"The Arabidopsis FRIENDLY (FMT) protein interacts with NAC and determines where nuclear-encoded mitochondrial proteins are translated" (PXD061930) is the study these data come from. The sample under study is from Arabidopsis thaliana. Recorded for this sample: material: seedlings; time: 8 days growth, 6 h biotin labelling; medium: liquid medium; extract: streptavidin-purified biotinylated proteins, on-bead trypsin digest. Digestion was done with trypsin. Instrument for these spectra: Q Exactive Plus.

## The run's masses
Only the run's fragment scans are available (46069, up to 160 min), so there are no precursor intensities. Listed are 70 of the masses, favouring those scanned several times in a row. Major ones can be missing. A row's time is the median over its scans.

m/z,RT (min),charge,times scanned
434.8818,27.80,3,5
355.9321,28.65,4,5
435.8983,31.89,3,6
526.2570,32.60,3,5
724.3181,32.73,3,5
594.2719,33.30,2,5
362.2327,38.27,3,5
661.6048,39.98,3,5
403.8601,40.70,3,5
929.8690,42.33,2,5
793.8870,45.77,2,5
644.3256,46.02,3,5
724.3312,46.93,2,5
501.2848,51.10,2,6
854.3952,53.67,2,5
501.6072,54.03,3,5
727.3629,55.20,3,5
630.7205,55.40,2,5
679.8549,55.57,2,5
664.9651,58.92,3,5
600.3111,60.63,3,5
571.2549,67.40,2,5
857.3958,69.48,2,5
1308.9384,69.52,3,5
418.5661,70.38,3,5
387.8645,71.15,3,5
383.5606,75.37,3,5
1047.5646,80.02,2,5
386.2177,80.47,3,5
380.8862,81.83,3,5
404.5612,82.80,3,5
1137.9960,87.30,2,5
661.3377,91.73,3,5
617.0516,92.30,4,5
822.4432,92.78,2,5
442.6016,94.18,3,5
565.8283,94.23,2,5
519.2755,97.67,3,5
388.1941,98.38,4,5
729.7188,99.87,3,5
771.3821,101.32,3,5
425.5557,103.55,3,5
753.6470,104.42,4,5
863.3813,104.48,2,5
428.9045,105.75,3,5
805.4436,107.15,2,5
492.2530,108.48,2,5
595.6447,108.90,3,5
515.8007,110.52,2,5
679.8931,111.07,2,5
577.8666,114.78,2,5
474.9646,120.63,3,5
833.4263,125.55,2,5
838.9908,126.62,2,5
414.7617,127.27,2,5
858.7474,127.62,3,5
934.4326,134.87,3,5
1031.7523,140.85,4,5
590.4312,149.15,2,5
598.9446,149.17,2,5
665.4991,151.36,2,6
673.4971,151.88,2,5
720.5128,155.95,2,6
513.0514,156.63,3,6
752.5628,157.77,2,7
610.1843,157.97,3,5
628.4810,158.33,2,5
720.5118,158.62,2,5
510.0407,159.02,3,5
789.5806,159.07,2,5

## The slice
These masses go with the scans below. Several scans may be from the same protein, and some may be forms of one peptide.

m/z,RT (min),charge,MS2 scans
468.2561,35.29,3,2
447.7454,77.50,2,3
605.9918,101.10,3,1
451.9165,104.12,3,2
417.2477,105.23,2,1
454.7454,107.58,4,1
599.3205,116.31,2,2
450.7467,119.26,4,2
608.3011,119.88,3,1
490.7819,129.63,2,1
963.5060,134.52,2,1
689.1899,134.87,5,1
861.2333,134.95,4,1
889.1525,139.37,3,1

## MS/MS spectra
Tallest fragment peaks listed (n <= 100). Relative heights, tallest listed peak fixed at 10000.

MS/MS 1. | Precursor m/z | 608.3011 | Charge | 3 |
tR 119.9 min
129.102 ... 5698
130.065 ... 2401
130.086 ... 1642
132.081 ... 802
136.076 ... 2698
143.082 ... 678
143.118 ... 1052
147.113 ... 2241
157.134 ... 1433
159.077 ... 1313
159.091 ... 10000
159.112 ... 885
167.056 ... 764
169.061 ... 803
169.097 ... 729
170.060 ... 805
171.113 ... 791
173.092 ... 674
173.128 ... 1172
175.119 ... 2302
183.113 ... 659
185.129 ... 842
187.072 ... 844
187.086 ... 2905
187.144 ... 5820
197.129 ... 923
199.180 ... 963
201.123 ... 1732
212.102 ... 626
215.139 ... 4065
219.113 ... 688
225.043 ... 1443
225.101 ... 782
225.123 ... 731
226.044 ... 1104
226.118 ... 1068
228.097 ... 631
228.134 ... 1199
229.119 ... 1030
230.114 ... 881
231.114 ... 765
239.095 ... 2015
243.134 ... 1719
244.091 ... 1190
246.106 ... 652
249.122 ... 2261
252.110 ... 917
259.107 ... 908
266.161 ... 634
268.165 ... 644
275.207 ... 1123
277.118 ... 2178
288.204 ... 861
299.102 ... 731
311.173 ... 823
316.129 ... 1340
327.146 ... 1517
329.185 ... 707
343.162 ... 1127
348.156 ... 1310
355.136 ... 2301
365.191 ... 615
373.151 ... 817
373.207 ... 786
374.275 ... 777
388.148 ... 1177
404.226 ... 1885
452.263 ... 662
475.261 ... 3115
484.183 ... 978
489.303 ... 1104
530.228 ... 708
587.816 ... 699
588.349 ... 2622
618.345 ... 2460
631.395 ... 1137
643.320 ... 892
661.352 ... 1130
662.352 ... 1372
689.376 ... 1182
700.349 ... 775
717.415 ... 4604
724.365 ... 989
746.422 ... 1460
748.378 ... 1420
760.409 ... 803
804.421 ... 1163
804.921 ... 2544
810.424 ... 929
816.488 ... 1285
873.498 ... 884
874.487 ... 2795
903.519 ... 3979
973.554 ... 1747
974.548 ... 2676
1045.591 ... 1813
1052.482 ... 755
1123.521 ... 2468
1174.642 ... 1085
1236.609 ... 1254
Assigned peaks:
129.10,y1-H2O
130.09,y1-NH3
147.11,y1
159.08,a2
159.09,imm W
169.06,b2-H2O
187.07,b2
212.10,AAS-H2O internal
230.11,AAS internal
275.21,y2
329.19,AASV internal
348.16,FEA internal
355.14,b3-H2O
373.15,b3
374.28,y3
452.26,y8^2
484.18,b4-H2O
489.30,y4
587.82,y11^2
618.35,y5
661.35,y12^2
717.42,y6
816.49,y7
903.52,y8
974.55,y9
1045.59,y10
1174.64,y11
Likeliest peptide: EGWEFEAASVVEDVKK (prob. 99%)

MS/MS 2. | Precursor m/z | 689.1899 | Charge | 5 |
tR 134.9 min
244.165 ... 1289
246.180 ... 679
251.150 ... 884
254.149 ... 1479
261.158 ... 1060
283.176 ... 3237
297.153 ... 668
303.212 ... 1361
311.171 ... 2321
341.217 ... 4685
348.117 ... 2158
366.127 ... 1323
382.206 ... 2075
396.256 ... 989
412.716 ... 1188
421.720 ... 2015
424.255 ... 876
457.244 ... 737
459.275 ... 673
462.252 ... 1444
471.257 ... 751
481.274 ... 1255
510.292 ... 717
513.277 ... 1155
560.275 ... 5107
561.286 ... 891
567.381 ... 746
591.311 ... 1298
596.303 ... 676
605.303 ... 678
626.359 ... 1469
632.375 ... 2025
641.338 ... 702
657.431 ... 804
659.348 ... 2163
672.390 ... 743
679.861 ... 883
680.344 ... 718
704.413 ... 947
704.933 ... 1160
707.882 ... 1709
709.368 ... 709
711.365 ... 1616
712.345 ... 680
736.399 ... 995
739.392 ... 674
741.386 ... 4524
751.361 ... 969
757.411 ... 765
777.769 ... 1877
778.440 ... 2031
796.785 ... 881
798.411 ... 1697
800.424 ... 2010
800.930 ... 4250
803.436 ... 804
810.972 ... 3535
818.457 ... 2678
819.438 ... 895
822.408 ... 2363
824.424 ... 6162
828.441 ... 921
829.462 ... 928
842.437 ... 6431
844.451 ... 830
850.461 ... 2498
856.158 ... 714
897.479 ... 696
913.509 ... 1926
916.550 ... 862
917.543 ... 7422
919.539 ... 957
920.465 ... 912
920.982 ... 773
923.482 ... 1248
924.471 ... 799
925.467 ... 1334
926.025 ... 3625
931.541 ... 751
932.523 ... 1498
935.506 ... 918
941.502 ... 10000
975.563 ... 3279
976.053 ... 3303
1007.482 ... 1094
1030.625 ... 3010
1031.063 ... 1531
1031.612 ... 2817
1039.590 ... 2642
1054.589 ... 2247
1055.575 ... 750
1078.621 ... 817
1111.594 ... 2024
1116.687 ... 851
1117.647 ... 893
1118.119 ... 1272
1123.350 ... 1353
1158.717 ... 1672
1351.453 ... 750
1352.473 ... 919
Assigned peaks:
246.18,y2
251.15,LH internal
254.15,PGV internal
311.17,GPGV internal
382.21,PGVQ internal
412.72,b7-H2O^2
421.72,b7^2
459.28,y8^2
462.25,b8-H2O^2
471.26,b8^2
481.27,PGVQV internal
513.28,b4
626.36,b5
657.43,y6
704.93,y12^2
741.39,b6
777.77,y21^3
796.79,y22^3
810.97,y14^2
824.42,b7-H2O
842.44,b7
913.51,a8
917.54,y8
923.48,b8-H2O
924.47,b8-NH3
926.03,y16^2
941.50,b8
975.56,y17^2
1030.63,y9
1031.06,y18-NH3^2
1039.59,y18^2
1054.59,b9
1111.59,b10
1117.65,y20^2
1158.72,y10
Likeliest peptide: LRNELDTVLGPGVQVTEPDLHKLPYLQAVVK (prob. 50%); or LRNEIDTVLGPGVQVTEPDLHKLPYLQAVVK (prob. 50%)

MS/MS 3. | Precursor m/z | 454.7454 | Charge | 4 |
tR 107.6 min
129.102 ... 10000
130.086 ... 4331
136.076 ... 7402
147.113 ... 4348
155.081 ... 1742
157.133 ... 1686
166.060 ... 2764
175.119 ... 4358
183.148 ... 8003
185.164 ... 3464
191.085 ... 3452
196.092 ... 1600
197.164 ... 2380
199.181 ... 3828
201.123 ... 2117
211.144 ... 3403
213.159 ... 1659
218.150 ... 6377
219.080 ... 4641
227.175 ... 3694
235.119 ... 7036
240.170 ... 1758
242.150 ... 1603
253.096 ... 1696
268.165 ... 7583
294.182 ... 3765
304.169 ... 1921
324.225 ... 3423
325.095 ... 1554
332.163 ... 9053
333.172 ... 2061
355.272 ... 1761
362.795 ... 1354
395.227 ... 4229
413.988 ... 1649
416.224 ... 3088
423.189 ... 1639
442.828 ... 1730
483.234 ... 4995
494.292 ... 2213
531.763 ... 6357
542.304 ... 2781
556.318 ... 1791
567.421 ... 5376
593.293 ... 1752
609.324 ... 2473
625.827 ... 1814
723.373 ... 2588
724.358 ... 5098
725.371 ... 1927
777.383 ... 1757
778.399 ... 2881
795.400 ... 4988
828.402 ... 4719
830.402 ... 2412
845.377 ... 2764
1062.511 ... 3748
Assigned peaks:
129.10,y1-H2O
130.09,y1-NH3
147.11,y1
155.08,b2-CH4SO
191.09,a2
201.12,y2-NH3
218.15,y2
219.08,b2
268.17,b3-CH4SO
304.17,a3
324.23,IPL internal
332.16,b3
483.23,y8^2
531.76,y9^2
542.30,b5
828.40,y7
1062.51,y9
Likeliest peptide: M[Oxidation]AIPLLVPHMNLHDAK (prob. 99%)

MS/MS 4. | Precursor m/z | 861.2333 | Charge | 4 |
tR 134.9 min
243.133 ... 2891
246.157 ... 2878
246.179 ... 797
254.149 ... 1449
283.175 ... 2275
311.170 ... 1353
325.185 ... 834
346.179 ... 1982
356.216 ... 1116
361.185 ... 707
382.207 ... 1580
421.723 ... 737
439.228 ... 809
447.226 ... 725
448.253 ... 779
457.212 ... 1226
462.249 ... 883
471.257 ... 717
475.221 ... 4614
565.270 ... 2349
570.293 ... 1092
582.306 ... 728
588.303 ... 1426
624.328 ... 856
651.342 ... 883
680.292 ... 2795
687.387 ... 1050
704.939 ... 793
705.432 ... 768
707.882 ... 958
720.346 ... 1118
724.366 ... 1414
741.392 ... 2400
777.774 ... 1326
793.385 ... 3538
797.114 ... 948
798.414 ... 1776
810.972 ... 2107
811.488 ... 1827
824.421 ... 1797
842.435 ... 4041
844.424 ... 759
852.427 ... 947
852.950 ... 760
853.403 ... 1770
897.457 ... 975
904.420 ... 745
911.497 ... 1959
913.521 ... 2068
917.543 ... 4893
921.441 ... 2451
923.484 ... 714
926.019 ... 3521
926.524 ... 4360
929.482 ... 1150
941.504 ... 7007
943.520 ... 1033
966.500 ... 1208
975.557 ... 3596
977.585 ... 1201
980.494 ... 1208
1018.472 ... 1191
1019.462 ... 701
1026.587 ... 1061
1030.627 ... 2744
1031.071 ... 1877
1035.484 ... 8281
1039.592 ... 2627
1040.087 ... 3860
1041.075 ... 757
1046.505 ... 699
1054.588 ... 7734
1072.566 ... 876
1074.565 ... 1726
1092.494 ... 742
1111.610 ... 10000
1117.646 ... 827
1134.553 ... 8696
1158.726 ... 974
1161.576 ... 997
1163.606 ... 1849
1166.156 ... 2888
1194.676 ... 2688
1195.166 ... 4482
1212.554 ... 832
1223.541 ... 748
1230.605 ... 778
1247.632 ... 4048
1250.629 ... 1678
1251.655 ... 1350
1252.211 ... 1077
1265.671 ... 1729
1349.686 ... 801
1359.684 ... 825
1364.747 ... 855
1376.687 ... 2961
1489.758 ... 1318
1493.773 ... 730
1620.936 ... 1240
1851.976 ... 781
Assigned peaks:
246.18,y2
254.15,PGV internal
311.17,GPGV internal
325.19,LGPG internal
382.21,PGVQ internal
421.72,b7^2
462.25,b8-H2O^2
471.26,b8^2
704.94,y12^2
724.37,b6-NH3
741.39,b6
777.77,y21^3
810.97,y14^2
824.42,b7-H2O
842.44,b7
911.50,b17^2
917.54,y8
923.48,b8-H2O
926.02,y16^2
926.52,y16^2 13C
941.50,b8
975.56,y17^2
1026.59,a9
1030.63,y9
1031.07,y18-NH3^2
1039.59,y18^2
1040.09,y18^2 13C
1054.59,b9
1111.61,b10
1117.65,y20^2
1158.73,y10
1166.16,y21^2
1194.68,y22^2
1265.67,b12
1364.75,b13
1620.94,y14
Likeliest peptide: LRNELDTVLGPGVQVTEPDLHKLPYLQAVVK (prob. 50%); or LRNEIDTVLGPGVQVTEPDLHKLPYLQAVVK (prob. 50%)
Apparently also in the isolation window: TMLEIVNQLDGFDAR/2 at m/z 861.43, with y2 246.16, b3 346.18, y3 361.19, b4 475.22, y5 565.27, b5 588.30, y7 793.39, y8 921.44, y9 1035.48, y10 1134.55, y11 1247.63, y12 1376.69, y13 1489.76

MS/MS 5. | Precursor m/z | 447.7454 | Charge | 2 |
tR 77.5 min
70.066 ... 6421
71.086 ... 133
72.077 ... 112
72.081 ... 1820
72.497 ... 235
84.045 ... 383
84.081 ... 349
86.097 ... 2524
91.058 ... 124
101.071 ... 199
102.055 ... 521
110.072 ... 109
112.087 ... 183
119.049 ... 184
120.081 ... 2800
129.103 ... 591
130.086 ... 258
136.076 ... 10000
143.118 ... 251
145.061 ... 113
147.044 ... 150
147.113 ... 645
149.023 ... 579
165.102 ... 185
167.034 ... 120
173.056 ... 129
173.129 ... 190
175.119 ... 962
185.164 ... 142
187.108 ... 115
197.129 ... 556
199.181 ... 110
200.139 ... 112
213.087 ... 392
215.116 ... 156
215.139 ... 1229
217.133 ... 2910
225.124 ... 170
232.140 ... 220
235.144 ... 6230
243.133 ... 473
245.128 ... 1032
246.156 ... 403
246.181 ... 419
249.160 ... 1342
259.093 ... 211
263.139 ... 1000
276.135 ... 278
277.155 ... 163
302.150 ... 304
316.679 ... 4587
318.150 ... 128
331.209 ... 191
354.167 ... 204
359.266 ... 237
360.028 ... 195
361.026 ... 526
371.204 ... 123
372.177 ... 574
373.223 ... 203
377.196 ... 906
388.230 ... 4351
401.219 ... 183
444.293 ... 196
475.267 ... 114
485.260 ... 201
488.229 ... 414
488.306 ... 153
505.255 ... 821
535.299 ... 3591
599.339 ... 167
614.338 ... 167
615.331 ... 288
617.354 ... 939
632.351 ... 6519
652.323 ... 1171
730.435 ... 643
Assigned peaks:
70.07,imm P
72.08,imm V
112.09,imm R-NH3
120.08,imm F
136.08,imm Y
175.12,y1
197.13,VP internal
215.12,y2-NH3
232.14,y2
235.14,a2
245.13,b2-H2O
263.14,b2
302.15,PFG internal
316.68,y6^2
331.21,y3
371.20,y4-NH3
388.23,y4
401.22,VPFG internal
535.30,y5
632.35,y6
Likeliest peptide: YVPFGVGR (prob. 99%)

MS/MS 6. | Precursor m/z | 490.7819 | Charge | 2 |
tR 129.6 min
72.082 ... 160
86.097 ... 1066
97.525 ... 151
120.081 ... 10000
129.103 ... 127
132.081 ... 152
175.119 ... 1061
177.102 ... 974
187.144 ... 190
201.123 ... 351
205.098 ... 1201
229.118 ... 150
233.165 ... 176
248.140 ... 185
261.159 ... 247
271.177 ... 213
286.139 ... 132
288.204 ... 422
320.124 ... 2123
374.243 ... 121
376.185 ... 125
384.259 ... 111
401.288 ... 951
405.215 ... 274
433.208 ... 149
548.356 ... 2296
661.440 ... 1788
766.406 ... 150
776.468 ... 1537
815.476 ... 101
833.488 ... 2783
Assigned peaks:
86.10,imm L/I
120.08,imm F
175.12,y1
177.10,a2
201.12,DL-CO internal
205.10,b2
229.12,DL internal
233.17,LF-CO internal
261.16,LF internal
271.18,y2-NH3
286.14,GDL internal
288.20,y2
320.12,b3
374.24,LFL internal
376.19,DLF internal
384.26,y3-NH3
401.29,y3
405.22,a4
433.21,b4
548.36,y4
661.44,y5
776.47,y6
815.48,y7-H2O
833.49,y7
Likeliest peptide: FGDLFLLR (prob. 99%)

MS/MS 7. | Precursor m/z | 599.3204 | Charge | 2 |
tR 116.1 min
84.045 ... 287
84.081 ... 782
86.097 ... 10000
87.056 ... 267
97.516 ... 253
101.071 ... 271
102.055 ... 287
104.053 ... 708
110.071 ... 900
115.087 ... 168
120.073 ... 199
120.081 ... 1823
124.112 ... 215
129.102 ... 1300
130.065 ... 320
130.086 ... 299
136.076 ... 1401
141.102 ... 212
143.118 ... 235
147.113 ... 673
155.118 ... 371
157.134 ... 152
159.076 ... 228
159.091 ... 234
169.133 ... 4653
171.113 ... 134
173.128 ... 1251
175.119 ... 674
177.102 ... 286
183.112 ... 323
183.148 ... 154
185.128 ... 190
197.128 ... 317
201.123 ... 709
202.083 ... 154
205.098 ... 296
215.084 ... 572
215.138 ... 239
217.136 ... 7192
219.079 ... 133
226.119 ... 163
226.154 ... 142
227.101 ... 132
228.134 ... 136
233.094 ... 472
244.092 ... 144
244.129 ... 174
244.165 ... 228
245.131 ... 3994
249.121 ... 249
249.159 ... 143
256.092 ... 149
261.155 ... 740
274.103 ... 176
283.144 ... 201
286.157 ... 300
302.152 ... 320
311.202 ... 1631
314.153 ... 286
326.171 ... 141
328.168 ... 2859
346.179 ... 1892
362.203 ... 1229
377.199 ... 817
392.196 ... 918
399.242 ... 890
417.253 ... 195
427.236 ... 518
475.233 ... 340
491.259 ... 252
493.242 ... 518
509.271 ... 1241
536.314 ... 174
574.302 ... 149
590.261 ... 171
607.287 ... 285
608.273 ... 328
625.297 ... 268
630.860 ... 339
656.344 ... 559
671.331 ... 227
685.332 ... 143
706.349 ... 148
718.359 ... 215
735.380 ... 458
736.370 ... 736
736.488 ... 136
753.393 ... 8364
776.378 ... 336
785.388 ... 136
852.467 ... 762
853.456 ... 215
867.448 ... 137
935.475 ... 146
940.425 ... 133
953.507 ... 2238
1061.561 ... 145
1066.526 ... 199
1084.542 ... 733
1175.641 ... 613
Assigned peaks:
84.08,imm K-NH3
86.10,imm L/I
87.06,imm N
104.05,imm M
120.08,imm F
129.10,y1-H2O
130.09,y1-NH3
147.11,y1
169.13,VP-CO internal
173.13,TV-CO internal
183.11,TV-H2O internal
197.13,VP internal
201.12,TV internal
215.08,MT-H2O internal
217.14,a2
233.09,MT internal
244.13,y2-NH3
245.13,b2
249.12,FT internal
261.16,y2
328.17,b3-H2O
346.18,b3
362.20,y3
377.20,y6^2
392.20,PFF internal
427.24,b4-H2O
491.26,y4-H2O
493.24,PFFT internal
509.27,y4
607.29,PFFTN internal
656.34,y5
735.38,y6-H2O
736.37,y6-NH3
753.39,y6
852.47,y7
953.51,y8
1084.54,y9
Likeliest peptide: IMTVPFFTNK (prob. 99%)

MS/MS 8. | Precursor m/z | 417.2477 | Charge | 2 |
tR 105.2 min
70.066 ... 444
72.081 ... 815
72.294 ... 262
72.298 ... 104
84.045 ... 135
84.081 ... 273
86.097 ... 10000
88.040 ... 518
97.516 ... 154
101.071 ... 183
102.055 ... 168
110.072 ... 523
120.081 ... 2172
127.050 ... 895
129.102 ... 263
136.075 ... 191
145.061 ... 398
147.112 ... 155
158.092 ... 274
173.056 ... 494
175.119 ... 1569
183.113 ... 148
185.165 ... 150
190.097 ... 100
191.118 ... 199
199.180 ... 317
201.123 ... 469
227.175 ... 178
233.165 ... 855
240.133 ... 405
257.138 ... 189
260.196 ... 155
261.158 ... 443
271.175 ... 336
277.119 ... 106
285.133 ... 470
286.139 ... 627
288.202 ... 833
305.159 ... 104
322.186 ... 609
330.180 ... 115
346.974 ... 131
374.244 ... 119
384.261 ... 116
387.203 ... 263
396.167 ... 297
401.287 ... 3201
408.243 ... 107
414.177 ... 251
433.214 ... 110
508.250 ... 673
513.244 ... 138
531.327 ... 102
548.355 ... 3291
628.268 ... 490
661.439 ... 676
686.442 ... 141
Against scan 6, the neutral mass is about 147.07 Da lighter. Recurring here: that scan's y1, y2, y3, y4 and y5. Shifted by that mass: scan 6's b3 to 173.06 (b2 here), b4 to 286.14 (b3 here).
Assigned peaks:
86.10,imm L/I
88.04,imm D
120.08,imm F
145.06,a2
158.09,y1-NH3
173.06,b2
175.12,y1
199.18,LL-CO internal
227.18,LL internal
233.17,LF-CO internal
261.16,LF internal
271.18,y2-NH3
286.14,b3
288.20,y2
374.24,LFL internal
384.26,y3-NH3
401.29,y3
408.24,p-H2O^2
531.33,y4-NH3
548.36,y4
661.44,y5
Likeliest peptide: GDLFLLR (prob. 95%)

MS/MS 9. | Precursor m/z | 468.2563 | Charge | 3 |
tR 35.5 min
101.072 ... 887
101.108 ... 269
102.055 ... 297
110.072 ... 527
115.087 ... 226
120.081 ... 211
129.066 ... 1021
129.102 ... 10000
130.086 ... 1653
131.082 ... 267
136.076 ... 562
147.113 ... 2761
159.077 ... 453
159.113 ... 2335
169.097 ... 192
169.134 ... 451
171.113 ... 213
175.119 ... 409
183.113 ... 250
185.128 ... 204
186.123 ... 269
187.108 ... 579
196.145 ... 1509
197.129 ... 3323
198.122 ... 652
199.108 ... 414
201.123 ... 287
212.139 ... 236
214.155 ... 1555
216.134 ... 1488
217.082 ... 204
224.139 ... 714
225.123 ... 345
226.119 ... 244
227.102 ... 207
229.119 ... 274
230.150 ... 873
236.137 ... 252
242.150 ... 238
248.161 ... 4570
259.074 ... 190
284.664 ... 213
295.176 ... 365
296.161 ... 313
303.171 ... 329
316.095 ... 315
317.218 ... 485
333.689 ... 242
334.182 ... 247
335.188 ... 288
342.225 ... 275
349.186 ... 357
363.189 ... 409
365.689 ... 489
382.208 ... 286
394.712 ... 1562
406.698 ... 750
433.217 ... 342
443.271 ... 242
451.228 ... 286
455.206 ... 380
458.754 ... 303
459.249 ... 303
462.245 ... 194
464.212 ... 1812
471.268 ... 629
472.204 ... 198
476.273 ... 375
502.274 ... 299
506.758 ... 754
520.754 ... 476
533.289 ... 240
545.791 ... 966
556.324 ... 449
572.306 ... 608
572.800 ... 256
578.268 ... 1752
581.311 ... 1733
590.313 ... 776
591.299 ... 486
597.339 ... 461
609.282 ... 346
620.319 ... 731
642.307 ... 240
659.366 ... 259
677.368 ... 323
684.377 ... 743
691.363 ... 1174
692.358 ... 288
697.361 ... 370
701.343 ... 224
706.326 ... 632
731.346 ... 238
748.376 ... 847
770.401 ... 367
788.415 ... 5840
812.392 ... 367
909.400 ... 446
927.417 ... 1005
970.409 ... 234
Assigned peaks:
101.07,a1
101.11,imm K
102.06,imm E
129.10,y1-H2O
130.09,y1-NH3
147.11,y1
159.11,y3^2
214.16,a2
224.14,b2-H2O
225.12,b2-NH3
242.15,b2
295.18,b3-H2O
296.16,b3-NH3
317.22,y3
382.21,b4-H2O
394.71,y8^2
458.75,y9^2
472.20,PTGSE internal
502.27,y10^2
533.29,y5
545.79,y11^2
572.31,y6-H2O
572.80,y12-NH3^2
581.31,y12^2
590.31,y6
597.34,b6-H2O
620.32,b13-NH3^2
691.36,y7
770.40,y8-H2O
788.42,y8
Likeliest peptide: QIASSKPTGSEGLK (prob. 99%)
Apparently also in the isolation window: GKREPEDDIDTK/3 at m/z 468.23, with b2 186.12, y2 248.16, b3 342.23, y3 363.19, b4 471.27, y4 476.27, y5 591.30, b6 697.36, y6 706.33, b7 812.39, b8 927.42

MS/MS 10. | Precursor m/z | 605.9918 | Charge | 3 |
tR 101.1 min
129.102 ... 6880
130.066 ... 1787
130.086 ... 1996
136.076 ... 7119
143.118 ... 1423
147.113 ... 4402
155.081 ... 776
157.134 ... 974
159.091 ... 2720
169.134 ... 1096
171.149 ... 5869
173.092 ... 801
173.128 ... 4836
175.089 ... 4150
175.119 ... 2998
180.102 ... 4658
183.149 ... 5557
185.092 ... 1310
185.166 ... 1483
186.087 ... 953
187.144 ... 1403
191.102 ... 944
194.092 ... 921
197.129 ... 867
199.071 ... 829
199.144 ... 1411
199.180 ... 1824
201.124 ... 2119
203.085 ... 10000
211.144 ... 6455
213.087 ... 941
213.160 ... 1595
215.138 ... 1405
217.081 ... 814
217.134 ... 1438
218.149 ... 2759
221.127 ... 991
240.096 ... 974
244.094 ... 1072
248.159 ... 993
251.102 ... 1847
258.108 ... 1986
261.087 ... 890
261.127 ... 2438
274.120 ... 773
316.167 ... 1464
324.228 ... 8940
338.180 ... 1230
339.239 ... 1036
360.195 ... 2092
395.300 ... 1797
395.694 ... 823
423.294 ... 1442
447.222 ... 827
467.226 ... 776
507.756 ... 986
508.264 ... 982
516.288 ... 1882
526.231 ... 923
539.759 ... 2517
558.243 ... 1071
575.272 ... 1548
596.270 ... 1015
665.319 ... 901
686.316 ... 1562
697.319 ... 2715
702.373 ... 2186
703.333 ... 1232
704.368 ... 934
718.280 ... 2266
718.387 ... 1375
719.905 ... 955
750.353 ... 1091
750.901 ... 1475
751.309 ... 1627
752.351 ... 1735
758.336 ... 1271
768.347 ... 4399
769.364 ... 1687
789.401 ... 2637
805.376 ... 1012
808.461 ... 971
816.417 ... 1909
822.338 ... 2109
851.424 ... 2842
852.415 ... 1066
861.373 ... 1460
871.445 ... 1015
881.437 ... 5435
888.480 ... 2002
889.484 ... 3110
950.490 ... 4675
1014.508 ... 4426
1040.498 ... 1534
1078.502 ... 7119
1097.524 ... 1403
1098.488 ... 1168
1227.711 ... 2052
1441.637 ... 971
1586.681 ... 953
Assigned peaks:
129.10,y1-H2O
130.09,y1-NH3
147.11,y1
175.09,a2
201.12,y2-NH3
203.09,b2
218.15,y2
316.17,b3
507.76,y9-CH4SO^2
539.76,y9^2
702.37,y12^2
750.90,y13^2
1014.51,y9-CH4SO
1078.50,y9
Likeliest peptide: MAIPLLVPHM[Oxidation]NLHDAK (prob. 90%)

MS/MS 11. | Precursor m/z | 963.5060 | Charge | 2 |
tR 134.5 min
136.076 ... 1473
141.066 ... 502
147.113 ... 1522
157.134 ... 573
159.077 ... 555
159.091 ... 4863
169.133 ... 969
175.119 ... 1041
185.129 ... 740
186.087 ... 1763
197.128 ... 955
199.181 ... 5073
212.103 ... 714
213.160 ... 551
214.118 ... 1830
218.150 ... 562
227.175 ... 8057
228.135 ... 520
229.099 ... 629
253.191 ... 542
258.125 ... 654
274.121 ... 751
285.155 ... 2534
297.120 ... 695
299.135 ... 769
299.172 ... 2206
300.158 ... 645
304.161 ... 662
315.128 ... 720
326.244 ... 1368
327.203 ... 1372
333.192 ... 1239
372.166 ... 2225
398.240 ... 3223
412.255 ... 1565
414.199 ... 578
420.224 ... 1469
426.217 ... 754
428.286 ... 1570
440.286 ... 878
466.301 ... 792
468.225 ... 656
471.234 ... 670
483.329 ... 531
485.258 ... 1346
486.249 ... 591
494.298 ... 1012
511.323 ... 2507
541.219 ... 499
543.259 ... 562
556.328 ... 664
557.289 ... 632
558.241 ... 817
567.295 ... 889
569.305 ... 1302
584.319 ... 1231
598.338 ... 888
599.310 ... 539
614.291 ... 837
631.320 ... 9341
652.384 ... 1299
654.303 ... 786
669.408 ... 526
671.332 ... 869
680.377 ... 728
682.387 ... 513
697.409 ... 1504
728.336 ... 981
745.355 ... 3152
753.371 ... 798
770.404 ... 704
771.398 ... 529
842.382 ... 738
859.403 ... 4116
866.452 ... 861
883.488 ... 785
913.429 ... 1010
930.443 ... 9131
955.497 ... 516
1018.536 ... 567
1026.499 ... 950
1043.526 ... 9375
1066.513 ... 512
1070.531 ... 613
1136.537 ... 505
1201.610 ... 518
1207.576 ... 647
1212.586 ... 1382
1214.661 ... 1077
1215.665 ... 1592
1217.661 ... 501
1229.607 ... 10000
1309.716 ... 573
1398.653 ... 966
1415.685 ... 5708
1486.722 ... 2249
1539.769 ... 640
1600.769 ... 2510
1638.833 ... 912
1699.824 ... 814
Assigned peaks:
147.11,y1
159.09,imm W
186.09,NA internal
199.18,a2
212.10,NP internal
213.16,LV internal
214.12,VN internal
227.18,b2
258.13,AW internal
285.16,VNA internal
299.14,PNS internal
299.17,LAN internal
326.24,b3
327.20,LVN internal
333.19,y2
372.17,NAW internal
398.24,LVNA internal
420.22,y3
440.29,b4
471.23,VNAW internal
483.33,a5
486.25,WWL internal
494.30,b5-NH3
511.32,b5
557.29,AWWL internal
614.29,y5-NH3
631.32,y5
669.41,a6
680.38,b6-NH3
697.41,b6
728.34,y6-NH3
745.36,y6
842.38,y7-NH3
859.40,y7
866.45,b7-NH3
883.49,b7
930.44,y8
1026.50,y9-NH3
1043.53,y9
1212.59,y10-NH3
1229.61,y10
1398.65,y11-NH3
1415.69,y11
1486.72,y12
1600.77,y13
1699.82,y14
Likeliest peptide: ILVNAWWLANNPNSWK (prob. 99%)
Apparently also in the isolation window: ALDWGPGGGPDLIVDDGGDATLLIHEGVK/3 at m/z 963.16, with b2 185.13, b3 300.16, b5 543.26, y5 569.31, y6 682.39, b12 1136.54, y13 1309.72, y15 1539.77, y16 1638.83

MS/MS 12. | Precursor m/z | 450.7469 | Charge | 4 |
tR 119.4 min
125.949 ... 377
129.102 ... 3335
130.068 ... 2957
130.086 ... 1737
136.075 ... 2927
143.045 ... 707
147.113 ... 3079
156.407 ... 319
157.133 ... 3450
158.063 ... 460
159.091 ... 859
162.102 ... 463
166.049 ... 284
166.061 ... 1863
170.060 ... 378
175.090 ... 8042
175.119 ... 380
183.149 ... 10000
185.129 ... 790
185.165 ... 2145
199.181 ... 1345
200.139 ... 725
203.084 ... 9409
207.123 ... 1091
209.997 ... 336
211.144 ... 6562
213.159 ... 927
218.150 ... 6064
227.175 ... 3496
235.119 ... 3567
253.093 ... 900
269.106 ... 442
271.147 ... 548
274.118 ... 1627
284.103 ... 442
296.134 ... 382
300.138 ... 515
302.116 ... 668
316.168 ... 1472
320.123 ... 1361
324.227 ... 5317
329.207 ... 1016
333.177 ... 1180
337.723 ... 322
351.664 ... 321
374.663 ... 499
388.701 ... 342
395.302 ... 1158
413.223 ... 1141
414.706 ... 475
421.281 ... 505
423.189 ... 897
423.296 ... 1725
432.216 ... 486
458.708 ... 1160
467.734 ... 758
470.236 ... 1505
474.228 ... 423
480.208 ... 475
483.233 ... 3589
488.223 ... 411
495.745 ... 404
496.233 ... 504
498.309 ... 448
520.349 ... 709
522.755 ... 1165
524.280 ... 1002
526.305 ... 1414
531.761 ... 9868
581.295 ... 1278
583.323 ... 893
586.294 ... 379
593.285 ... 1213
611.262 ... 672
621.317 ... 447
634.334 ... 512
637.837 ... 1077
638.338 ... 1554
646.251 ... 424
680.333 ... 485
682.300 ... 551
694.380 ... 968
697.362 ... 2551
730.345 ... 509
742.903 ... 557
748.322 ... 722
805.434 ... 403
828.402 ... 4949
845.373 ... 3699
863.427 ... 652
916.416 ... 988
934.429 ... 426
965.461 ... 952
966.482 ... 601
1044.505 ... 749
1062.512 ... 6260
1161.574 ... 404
Against scan 3, the neutral mass is about 15.99 Da lighter. The peaks in common include scan 3's y1, y2, y7, y8^2, y9 and y9^2. Shifted by that mass: that scan's b2 to 203.08, b3 to 316.17, b5 to 526.31.
Assigned peaks:
129.10,y1-H2O
130.09,y1-NH3
147.11,y1
157.13,AI-CO internal
175.09,a2
183.15,IP-CO internal
185.13,AI internal
185.17,LV-CO internal
199.18,LL-CO internal
200.14,y2-H2O
203.08,b2
207.12,PH-CO internal
211.14,IP internal
213.16,LV internal
218.15,y2
227.18,LL internal
235.12,PH internal
253.09,HD internal
269.11,HM internal
316.17,b3
324.23,IPL internal
333.18,y3
413.22,b4
414.71,y7^2
423.30,PLLV internal
470.24,y4
474.23,y8-H2O^2
483.23,y8^2
496.23,HMNL internal
498.31,a5
520.35,PLLVP internal
522.76,y9-H2O^2
526.31,b5
531.76,y9^2
581.30,y10^2
583.32,y5
593.29,PHMNL internal
637.84,y11^2
638.34,y11^2 13C
680.33,y6-NH3
694.38,y12^2
697.36,y6
730.35,PHMNLH internal
742.90,y13^2
828.40,y7
965.46,y8
1044.51,y9-H2O
1062.51,y9
1161.57,y10
Likeliest peptide: MAIPLLVPHMNLHDAK (prob. 99%)

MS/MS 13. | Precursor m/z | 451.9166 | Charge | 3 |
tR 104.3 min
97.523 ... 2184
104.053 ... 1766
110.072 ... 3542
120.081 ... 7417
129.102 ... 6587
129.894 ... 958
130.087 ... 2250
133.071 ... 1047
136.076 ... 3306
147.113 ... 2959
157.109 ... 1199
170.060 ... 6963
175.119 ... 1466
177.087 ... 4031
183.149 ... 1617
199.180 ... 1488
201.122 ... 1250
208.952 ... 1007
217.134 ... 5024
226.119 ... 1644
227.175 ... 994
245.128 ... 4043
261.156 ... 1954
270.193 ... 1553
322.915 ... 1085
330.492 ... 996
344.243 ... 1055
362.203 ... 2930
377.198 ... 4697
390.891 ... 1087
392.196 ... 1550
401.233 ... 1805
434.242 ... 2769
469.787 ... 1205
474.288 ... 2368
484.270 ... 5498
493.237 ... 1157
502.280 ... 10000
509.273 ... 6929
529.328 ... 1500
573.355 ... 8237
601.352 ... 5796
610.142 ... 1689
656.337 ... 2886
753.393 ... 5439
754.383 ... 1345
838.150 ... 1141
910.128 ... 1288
Against scan 7, the neutral mass is about 156.10 Da heavier. The peaks in common include that scan's y1, y2, y3, y4, y5, y6 and y6^2. Shifted by that mass: scan 7's b2 to 401.23 (b3 here), b3 to 502.28 (b4 here).
Assigned peaks:
104.05,imm M
120.08,imm F
129.10,y1-H2O
130.09,y1-NH3
147.11,y1
201.12,b3^2
217.13,PF-CO internal
245.13,PF internal
261.16,y2
270.19,b2
362.20,y3
377.20,y6^2
392.20,PFF internal
401.23,b3
474.29,a4
484.27,b4-H2O
502.28,b4
509.27,y4
573.36,a5
601.35,b5
656.34,y5
753.39,y6
Likeliest peptide: RIMTVPFFTNK (prob. 99%)

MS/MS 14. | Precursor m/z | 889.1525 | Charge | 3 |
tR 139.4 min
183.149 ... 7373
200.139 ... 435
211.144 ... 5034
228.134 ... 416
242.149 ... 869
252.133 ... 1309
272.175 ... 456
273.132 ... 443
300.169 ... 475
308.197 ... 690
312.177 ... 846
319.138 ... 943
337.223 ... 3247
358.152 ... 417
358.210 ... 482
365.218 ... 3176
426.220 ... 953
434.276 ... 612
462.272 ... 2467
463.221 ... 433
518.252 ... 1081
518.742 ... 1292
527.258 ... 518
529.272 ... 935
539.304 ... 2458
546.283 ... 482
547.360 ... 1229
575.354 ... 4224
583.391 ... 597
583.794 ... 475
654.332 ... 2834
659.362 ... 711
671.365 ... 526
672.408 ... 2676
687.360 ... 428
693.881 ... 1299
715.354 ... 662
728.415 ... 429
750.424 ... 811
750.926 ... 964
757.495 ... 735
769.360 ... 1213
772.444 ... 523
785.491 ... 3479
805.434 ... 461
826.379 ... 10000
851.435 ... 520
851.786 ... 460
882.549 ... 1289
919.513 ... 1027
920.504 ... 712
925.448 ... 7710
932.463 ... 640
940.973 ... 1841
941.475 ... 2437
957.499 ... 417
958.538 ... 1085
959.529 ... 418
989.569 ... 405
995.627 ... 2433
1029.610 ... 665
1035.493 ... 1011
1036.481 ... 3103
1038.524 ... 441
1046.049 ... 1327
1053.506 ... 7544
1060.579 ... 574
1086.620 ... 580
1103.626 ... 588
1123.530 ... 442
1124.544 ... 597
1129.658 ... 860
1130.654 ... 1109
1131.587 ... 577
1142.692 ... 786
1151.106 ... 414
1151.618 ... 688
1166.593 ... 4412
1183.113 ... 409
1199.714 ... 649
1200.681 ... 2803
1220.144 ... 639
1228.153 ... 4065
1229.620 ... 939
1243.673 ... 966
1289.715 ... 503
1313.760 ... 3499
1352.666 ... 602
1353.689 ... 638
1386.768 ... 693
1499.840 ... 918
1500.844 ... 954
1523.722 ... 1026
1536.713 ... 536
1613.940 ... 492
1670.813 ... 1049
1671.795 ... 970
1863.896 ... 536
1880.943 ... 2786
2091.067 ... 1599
Assigned peaks:
183.15,a2
200.14,QV-CO internal
211.14,b2
228.13,QV internal
242.15,LQ internal
252.13,PPG internal
272.18,WL-CO internal
300.17,WL internal
308.20,b3
312.18,y2
319.14,FGN internal
337.22,a4
358.15,GNW internal
358.21,PIF internal
365.22,b4
426.22,y3
434.28,a5
462.27,b5
463.22,y8^2
518.25,y9-H2O^2
518.74,y9-NH3^2
527.26,y9^2
539.30,y4
547.36,a6
575.35,b6
583.79,y10^2
654.33,y5
672.41,b7
715.35,PIFGNW internal
757.50,a8
769.36,y6
785.49,b8
826.38,y7
882.55,b9
925.45,y8
932.46,y16-NH3^2
940.97,y16^2
941.48,y16^2 13C
995.63,b10
1035.49,y9-H2O
1036.48,y9-NH3
1046.05,y18^2
1053.51,y9
1142.69,b11
1151.11,y20^2
1151.62,y20^2 13C
1166.59,y10
1199.71,b12
1228.15,y22^2
1313.76,b13
1352.67,y11
1499.84,b14
1500.84,b14 13C
1523.72,y13
1670.81,y14
1863.90,y16-NH3
1880.94,y16
2091.07,y18
Likeliest peptide: LPPGPIPIPIFGNWLQVGDDLNHR (prob. 45%); or PLPGPIPIPIFGNWLQVGDDLNHR (prob. 45%)

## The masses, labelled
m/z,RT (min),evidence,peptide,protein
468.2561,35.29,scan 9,QIASSKPTGSEGLK,CYP73A5
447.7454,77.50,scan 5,YVPFGVGR,CYP73A5
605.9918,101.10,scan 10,MAIPLLVPHM[Oxidation]NLHDAK,CYP73A5
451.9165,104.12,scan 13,RIMTVPFFTNK,CYP73A5
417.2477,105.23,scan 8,GDLFLLR,CYP73A5 (or a close relative)
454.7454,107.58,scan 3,M[Oxidation]AIPLLVPHMNLHDAK,CYP73A5
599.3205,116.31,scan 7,IMTVPFFTNK,CYP73A5
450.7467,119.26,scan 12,MAIPLLVPHMNLHDAK,CYP73A5
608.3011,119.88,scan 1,EGWEFEAASVVEDVKK,CYP73A5
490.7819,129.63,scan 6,FGDLFLLR,CYP73A5
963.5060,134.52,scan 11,ILVNAWWLANNPNSWK,CYP73A5
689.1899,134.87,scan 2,LRNELDTVLGPGVQVTEPDLHKLPYLQAVVK (I or L uncertain),CYP73A5
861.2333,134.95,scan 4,LRNELDTVLGPGVQVTEPDLHKLPYLQAVVK (I or L uncertain),CYP73A5
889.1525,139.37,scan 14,LPPGPIPIPIFGNWLQVGDDLNHR (only a guess),"CYP73A5, if the peptide is right"

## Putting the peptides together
- Scans 1, 2, 3, 4, 5, 6, 7, 8, 9, 10, 11, 12 and 13: 10 peptides of Trans-cinnamate 4-monooxygenase (CYP73A5, P92994). These scans cover residues 65-72, 131-141, 148-163, 263-276, 332-362, 369-384, 396-411 and 437-444 of its 505 residues. 1 of the peptides could also come from a close relative. Scan 14 may belong here too.